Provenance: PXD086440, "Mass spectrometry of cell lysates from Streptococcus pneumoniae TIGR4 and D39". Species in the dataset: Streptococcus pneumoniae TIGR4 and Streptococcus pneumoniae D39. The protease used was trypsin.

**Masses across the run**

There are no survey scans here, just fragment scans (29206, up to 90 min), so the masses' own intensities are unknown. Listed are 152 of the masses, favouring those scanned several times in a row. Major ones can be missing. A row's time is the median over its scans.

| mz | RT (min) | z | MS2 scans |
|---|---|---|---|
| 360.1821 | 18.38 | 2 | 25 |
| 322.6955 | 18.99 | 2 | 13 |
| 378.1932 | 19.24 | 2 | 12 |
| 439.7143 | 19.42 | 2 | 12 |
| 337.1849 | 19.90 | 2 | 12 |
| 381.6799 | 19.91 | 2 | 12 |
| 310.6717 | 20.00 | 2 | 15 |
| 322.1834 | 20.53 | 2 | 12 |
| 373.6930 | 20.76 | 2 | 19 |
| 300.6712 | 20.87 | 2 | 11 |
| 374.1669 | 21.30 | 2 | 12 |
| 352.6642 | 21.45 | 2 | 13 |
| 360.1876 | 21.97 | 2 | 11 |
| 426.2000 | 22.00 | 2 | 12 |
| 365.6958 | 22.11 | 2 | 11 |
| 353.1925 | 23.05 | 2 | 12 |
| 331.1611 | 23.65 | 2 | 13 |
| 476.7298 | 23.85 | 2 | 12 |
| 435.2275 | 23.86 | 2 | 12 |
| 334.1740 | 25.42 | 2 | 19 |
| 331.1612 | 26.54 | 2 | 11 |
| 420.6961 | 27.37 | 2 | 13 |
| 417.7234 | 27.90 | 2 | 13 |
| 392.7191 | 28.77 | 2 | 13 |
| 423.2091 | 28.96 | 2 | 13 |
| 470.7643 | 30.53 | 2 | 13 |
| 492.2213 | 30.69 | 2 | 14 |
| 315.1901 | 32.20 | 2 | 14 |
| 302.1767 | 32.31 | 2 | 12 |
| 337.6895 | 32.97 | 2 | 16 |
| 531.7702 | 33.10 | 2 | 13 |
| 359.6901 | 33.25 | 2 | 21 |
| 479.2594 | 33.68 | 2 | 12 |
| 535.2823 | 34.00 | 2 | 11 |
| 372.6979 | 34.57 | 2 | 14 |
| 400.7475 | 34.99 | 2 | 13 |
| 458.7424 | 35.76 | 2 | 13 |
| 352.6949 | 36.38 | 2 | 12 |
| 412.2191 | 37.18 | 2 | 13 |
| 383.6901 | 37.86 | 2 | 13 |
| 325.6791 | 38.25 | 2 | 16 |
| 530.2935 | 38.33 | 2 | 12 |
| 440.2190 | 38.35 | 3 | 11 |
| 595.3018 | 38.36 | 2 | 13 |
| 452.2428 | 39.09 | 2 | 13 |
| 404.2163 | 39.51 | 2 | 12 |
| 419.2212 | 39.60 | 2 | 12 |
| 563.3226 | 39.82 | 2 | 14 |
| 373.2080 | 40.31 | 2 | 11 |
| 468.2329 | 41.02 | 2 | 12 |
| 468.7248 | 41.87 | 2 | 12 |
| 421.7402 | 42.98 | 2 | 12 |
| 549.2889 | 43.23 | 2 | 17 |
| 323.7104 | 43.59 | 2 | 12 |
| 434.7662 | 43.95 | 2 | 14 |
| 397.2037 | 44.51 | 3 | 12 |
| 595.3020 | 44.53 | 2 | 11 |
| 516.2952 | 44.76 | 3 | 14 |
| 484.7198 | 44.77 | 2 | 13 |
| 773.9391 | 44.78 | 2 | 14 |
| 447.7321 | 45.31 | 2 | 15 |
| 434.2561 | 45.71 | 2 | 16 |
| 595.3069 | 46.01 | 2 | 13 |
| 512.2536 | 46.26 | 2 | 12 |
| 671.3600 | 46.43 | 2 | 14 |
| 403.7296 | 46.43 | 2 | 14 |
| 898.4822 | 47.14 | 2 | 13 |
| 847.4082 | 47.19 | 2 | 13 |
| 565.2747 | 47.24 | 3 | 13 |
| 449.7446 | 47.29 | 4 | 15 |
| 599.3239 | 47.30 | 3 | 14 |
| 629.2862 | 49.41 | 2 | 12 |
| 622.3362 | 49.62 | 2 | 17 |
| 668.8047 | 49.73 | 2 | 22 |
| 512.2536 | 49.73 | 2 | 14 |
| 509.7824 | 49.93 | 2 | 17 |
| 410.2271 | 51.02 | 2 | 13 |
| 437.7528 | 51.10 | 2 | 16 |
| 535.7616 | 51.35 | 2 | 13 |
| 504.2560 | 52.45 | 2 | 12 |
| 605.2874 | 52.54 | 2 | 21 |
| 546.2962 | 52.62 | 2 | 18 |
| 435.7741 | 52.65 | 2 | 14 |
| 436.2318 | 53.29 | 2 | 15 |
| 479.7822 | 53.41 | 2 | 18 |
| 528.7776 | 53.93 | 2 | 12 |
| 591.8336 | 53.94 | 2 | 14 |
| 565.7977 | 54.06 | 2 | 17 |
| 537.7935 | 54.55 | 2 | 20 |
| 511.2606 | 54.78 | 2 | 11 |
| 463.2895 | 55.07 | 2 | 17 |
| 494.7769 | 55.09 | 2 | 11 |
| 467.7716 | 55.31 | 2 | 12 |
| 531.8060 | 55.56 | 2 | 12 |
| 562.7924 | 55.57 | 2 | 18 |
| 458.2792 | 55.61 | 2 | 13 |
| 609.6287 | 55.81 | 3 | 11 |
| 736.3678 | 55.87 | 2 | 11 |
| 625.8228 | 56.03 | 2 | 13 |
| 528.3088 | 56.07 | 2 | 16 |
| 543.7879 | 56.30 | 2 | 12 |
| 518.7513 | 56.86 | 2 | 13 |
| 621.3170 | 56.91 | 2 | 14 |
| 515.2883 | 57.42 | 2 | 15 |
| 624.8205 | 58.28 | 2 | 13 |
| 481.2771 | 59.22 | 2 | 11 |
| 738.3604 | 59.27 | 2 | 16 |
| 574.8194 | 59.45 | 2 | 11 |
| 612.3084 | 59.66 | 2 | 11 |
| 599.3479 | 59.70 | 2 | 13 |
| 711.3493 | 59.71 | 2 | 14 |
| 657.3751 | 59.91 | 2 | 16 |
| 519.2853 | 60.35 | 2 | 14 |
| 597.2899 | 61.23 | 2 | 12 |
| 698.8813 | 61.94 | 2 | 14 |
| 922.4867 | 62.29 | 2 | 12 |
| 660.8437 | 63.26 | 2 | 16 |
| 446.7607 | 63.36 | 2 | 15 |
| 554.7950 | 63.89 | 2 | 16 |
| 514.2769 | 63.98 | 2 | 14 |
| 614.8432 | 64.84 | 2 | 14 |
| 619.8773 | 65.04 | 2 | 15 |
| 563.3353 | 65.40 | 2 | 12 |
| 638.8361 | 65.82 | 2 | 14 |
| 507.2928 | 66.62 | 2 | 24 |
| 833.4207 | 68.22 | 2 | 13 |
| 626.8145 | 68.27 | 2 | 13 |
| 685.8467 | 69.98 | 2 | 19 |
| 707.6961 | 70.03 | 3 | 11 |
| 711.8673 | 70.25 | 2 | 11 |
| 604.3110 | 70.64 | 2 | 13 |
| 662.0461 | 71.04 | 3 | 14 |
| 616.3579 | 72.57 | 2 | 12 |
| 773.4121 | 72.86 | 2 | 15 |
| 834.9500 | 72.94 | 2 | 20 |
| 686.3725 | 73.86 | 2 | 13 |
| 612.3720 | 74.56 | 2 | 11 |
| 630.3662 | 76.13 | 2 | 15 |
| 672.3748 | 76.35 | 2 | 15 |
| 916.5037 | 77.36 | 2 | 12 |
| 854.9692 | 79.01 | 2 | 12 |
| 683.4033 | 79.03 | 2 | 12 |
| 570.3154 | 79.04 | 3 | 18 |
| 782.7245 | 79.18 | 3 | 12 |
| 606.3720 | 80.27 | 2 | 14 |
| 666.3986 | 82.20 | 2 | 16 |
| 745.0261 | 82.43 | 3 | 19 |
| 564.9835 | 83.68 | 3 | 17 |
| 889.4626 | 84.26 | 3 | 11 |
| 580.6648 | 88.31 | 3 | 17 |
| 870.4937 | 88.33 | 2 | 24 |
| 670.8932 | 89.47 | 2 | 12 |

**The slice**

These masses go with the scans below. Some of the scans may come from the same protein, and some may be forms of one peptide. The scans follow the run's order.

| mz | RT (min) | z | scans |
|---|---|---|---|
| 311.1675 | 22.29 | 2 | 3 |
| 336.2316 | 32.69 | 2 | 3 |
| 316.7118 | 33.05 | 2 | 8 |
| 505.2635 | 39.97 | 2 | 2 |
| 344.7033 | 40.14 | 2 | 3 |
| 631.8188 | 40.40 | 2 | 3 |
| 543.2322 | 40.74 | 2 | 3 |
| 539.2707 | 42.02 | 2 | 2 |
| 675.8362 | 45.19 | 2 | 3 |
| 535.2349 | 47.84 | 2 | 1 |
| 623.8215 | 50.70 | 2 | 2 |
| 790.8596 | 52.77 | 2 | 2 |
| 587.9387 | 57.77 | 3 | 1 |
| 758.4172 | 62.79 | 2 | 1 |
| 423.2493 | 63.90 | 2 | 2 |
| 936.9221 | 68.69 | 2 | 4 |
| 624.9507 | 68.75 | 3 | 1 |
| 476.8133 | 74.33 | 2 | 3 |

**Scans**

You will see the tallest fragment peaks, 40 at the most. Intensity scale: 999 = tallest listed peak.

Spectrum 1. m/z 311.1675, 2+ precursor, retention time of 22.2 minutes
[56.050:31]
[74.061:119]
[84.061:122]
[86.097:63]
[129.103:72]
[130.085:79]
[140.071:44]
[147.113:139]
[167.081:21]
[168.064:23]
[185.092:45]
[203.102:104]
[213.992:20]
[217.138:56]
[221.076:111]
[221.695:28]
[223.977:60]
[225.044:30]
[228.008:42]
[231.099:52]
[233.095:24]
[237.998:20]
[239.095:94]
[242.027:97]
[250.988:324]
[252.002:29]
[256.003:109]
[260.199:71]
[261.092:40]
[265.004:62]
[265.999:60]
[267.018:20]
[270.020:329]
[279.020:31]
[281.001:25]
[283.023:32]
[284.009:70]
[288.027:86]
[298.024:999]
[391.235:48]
Peptide call: unassigned

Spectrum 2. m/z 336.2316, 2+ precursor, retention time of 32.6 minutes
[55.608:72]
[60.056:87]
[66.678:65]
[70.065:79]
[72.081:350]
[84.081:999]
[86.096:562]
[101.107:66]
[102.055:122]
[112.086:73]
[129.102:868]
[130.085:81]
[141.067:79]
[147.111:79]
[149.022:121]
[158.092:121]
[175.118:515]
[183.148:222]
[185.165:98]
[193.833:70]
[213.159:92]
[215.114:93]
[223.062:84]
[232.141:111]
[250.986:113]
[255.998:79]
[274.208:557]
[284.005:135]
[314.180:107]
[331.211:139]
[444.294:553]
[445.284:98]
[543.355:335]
Peptide call: unidentified

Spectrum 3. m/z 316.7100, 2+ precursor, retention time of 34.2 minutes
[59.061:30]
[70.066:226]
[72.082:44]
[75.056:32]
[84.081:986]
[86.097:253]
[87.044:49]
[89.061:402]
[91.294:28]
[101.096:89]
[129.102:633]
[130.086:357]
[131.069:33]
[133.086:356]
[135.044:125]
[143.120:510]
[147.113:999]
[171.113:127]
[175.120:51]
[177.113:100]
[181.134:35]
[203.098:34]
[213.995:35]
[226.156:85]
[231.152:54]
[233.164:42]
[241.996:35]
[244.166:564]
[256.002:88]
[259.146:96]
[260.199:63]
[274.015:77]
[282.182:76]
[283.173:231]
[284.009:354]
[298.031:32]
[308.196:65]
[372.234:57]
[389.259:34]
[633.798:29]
Peptide call: unassigned

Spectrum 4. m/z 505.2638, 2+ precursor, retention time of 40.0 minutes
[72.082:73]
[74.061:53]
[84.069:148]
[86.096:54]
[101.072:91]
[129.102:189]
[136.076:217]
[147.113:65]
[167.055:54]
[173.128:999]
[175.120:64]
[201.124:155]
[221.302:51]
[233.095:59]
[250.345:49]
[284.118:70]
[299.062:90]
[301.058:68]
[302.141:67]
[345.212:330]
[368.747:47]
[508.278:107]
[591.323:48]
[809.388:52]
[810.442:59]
Peptide call: TVATEYPTK
Reliability: firm, 98%
Peaks accounted for: Imm-V 72.082, a_1 74.061, y_1-H2O 129.102, Imm-Y 136.076, y_1 147.113, a_2 173.128, b_2 201.124, y_3 345.212, y_4 508.278, y_7 809.388

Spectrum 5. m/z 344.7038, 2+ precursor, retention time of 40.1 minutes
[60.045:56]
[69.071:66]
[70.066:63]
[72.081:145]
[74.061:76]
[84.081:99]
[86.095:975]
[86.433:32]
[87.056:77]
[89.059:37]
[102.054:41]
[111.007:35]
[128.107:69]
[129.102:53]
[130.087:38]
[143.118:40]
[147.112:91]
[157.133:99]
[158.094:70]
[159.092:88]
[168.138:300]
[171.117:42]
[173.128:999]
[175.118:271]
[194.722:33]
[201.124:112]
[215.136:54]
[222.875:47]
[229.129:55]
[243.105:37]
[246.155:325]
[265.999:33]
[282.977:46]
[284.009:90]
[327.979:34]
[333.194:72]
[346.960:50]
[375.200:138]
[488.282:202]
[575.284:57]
Peptide call: unassigned

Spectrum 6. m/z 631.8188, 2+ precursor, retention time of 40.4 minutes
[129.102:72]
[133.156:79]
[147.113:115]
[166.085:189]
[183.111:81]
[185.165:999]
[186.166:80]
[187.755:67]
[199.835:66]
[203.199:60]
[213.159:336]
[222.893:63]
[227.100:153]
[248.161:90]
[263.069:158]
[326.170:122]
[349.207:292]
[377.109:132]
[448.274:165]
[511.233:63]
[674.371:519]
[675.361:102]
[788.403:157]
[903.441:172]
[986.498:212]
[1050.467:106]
Peptide call: LVM(+15.99)DNPEVTTK
Reliability: firm, 99%
Peaks accounted for: y_1-H2O 129.102, y_1 147.113, a_2 185.165, a_2 M+1 186.166, b_2 213.159, internal-PE 227.100, y_2 248.161, internal-M(+15.99)D 263.069, internal-PEV 326.170, y_3 349.207, internal-M(+15.99)DN 377.109, y_4 448.274, y_6 674.371, y_7 788.403, y_8 903.441, y_9 1050.467

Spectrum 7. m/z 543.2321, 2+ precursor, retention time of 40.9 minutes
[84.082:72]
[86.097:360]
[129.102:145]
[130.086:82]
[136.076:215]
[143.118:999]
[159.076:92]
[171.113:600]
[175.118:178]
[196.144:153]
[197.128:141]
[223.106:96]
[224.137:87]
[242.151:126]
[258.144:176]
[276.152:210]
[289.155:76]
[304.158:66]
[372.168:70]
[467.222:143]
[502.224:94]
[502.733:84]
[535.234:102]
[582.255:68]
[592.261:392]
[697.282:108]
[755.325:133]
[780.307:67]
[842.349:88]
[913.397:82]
Peptide call: QLM(+15.99)DDYER
Reliability: firm, 99%
Peaks accounted for: Imm-L/I 86.097, Imm-Y 136.076, y_1 175.118, b_2-H2O 224.137, b_2 242.151, y_2 304.158, y_3 467.222, y_4 582.255, y_5 697.282
Further peaks fit a co-eluting peptide: GLASYGGSDEK (2+), giving b_2 171.113, y_5 535.234, y_6 592.261, y_7 755.325, y_8 842.349

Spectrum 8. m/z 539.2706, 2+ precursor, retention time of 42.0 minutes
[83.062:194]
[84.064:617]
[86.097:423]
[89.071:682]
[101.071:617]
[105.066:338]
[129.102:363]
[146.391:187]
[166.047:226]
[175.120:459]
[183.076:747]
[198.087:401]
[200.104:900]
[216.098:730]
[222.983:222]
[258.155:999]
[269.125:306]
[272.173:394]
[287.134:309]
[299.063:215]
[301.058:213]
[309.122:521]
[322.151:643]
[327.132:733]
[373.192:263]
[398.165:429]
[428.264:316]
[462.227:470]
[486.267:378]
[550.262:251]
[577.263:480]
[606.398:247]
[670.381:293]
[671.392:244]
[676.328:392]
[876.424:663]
Peptide call: QSQAILDM(+15.99)R
Reliability: firm, 98%
Peaks accounted for: Imm-L/I 86.097, a_1 101.071, y_1 175.120, b_2-H2O 198.087, b_2 216.098, y_2-CH4SO 258.155, internal-SQA-H2O 269.125, internal-SQA 287.134, y_2 322.151, b_3-NH3 327.132, b_4-NH3 398.165, y_4-CH4SO 486.267, y_4 550.262

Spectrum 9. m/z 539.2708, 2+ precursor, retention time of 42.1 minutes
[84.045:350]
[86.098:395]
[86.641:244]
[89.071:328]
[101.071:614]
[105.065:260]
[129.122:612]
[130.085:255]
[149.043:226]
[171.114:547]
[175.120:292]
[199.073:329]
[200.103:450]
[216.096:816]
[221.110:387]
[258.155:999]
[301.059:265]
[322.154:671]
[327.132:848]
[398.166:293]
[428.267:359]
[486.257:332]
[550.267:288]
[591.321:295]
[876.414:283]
The same precursor as scan 8 and at about the same time. The peaks in common include that scan's b_2, y_1, y_2 and y_4.
Peptide call: QSQAILDM(+15.99)R
Reliability: firm, 98%
Peaks accounted for: Imm-Q-NH3 84.045, Imm-L/I 86.098, a_1 101.071, y_1 175.120, b_2-NH3 199.073, internal-QA 200.103, b_2 216.096, y_2-CH4SO 258.155, y_2 322.154, b_3-NH3 327.132, b_4-NH3 398.166, y_4 550.267

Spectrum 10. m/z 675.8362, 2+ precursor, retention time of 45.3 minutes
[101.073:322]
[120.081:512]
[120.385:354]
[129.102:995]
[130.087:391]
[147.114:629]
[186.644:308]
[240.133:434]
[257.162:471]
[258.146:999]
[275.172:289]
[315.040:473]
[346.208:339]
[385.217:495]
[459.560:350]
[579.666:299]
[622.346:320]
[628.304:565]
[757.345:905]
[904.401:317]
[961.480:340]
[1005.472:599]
Peptide call: RLDQDEFTAQK
Reliability: firm, 99%
Peaks accounted for: Imm-F 120.081, y_1-H2O 129.102, y_1-NH3 130.087, y_1 147.114, y_2-H2O 257.162, y_2-NH3 258.146, y_2 275.172, y_3 346.208, b_3 385.217, b_5 628.304, b_6 757.345, b_7 904.401, b_8 1005.472

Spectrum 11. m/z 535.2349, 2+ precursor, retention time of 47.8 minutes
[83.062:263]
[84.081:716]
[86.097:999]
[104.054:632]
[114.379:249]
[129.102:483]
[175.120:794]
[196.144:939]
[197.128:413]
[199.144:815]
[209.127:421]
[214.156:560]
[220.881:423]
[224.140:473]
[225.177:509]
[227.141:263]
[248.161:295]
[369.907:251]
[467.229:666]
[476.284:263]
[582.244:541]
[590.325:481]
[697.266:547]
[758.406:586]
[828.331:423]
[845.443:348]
Relative to scan 7, the neutral mass is about 15.99 Da lighter. The peaks in common include that scan's y_1, y_3, y_4 and y_5.
Peptide call: QLMDDYER
Reliability: firm, 99%
Peaks accounted for: Imm-L/I 86.097, Imm-M 104.054, y_1 175.120, a_2 214.156, b_2-H2O 224.140, y_3 467.229, y_4 582.244, y_5 697.266, y_6 828.331

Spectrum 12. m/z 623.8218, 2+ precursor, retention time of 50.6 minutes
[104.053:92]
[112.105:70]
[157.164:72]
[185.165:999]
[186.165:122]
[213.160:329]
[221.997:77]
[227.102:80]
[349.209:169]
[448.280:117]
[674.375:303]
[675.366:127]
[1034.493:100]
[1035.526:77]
Relative to scan 6, this peptide measures about 15.99 Da lighter. Recurring here: that scan's b_2, y_3, y_4 and y_6. Shifted by that mass: scan 6's y_9 to 1034.493.
Peptide call: LVMDNPEVTTK
Reliability: good, 90%
Peaks accounted for: Imm-M 104.053, a_2 185.165, b_2 213.160, internal-PE 227.102, y_3 349.209, y_4 448.280, y_6 674.375, y_9 1034.493

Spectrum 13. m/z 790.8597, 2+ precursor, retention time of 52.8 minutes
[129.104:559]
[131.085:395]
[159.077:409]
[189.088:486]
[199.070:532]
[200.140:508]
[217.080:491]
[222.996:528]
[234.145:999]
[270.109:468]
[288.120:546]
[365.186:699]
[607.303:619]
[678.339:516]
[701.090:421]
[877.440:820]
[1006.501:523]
Peptide call: ASETDAEAQAELMSK
Reliability: firm, 99%
Peaks accounted for: y_1-H2O 129.104, b_2 159.077, internal-SE-CO 189.088, internal-SE-H2O 199.070, internal-SE 217.080, y_2 234.145, b_3-H2O 270.109, b_3 288.120, y_3 365.186, y_5 607.303, y_6 678.339, y_8 877.440, y_9 1006.501

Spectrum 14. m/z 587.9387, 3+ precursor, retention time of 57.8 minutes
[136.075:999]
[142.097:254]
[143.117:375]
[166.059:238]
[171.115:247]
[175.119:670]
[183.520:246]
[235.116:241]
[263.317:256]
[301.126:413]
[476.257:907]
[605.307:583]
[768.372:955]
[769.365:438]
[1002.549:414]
Peptide call: YHPHGDSSIYEAMVR
Reliability: good, 90%
Peaks accounted for: Imm-Y 136.075, y_1 175.119, b_2 301.126, y_4 476.257, y_5 605.307, y_6 768.372

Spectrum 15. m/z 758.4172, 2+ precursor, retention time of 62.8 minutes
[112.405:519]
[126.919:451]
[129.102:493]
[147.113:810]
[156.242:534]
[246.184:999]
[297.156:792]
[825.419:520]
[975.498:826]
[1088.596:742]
Peptide call: VSQIIKDELDEVK
Reliability: good, 90%
Peaks accounted for: y_1-H2O 129.102, y_1 147.113, y_2 246.184, b_3-H2O 297.156, y_8 975.498, y_9 1088.596

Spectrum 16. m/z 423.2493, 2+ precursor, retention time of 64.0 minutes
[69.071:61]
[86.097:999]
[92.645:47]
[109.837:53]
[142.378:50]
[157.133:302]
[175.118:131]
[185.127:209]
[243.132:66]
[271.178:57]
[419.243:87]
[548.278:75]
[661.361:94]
Peptide call: IALEMLR
Reliability: firm, 99%
Peaks accounted for: Imm-L/I 86.097, a_2 157.133, y_1 175.118, b_2 185.127, internal-LE 243.132, y_2-NH3 271.178, y_3 419.243, y_4 548.278, y_5 661.361

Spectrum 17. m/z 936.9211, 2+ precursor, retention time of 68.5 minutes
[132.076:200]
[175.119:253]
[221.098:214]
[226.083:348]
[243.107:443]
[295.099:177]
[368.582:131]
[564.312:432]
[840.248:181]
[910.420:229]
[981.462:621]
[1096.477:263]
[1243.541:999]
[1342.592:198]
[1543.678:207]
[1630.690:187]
Peptide call: NQSSNVFDASSGDLFER
Reliability: firm, 99%
Peaks accounted for: y_1 175.119, b_2-NH3 226.083, b_2 243.107, y_4 564.312, y_8 910.420, y_9 981.462, y_10 1096.477, y_11 1243.541, y_12 1342.592, y_14 1543.678

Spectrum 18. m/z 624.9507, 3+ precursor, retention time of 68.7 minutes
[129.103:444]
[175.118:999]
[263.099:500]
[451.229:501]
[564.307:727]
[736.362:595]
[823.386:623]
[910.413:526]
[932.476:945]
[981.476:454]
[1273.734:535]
The same neutral mass as scan 17, in a different charge state and at about the same time. Shared peaks include scan 17's y_1, y_4, y_8 and y_9.
Peptide call: NQSSNVFDASSGDLFER
Reliability: good, 90%
Peaks accounted for: y_1 175.118, internal-FD 263.099, y_3 451.229, y_4 564.307, y_6 736.362, y_7 823.386, y_8 910.413, y_9 981.476

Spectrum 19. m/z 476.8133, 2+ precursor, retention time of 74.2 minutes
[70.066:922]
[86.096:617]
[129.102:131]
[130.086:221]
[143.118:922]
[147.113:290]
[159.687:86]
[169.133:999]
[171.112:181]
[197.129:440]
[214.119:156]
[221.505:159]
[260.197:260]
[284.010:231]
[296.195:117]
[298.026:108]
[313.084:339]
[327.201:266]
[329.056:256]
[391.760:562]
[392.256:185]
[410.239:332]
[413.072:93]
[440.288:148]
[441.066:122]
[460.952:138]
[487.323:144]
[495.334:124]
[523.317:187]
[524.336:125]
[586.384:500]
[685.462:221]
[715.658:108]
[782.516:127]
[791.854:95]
Peptide call: GLPVVNLLK
Reliability: firm, 99%
Peaks accounted for: Imm-P 70.066, Imm-L/I 86.096, y_1-H2O 129.102, y_1-NH3 130.086, a_2 143.118, y_1 147.113, internal-PV-CO 169.133, b_2 171.112, internal-PV 197.129, internal-VN 214.119, y_2 260.197, internal-PVV 296.195, internal-VNL 327.201, y_7^2 391.760, internal-PVVN 410.239, internal-VNLL 440.288, y_4 487.323, y_5 586.384, y_6 685.462, y_7 782.516

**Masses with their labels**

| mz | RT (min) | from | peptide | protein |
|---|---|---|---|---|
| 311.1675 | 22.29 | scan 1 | not assigned | - |
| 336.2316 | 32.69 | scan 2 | not assigned | - |
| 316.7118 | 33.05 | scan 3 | not assigned | - |
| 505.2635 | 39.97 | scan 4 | TVATEYPTK | gyrA |
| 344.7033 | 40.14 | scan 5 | not assigned | - |
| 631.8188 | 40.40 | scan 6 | LVM(+15.99)DNPEVTTK | gyrA |
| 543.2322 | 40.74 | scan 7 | QLM(+15.99)DDYER | cap4C |
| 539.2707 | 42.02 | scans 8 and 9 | QSQAILDM(+15.99)R | gyrA |
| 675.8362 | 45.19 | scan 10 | RLDQDEFTAQK | gyrA |
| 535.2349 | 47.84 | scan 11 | QLMDDYER | cap4C |
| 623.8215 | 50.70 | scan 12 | LVMDNPEVTTK | gyrA |
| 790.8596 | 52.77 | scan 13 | ASETDAEAQAELMSK | gyrA |
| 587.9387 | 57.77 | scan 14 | YHPHGDSSIYEAMVR | gyrA |
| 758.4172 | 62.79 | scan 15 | VSQIIKDELDEVK | gyrA |
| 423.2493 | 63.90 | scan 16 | IALEMLR | gyrA |
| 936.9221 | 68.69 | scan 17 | NQSSNVFDASSGDLFER | secG |
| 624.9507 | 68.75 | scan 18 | NQSSNVFDASSGDLFER | secG |
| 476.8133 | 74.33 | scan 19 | GLPVVNLLK | gyrA |

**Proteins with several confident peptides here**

- Scans 4, 6, 8, 9, 10, 12, 13, 14, 15, 16 and 19: 9 peptides of DNA gyrase subunit A (gyrA, P72524). These scans cover residues 75-89, 128-134, 194-204, 396-410, 417-425, 461-473, 515-525, 580-588 and 721-729 of its 822 residues.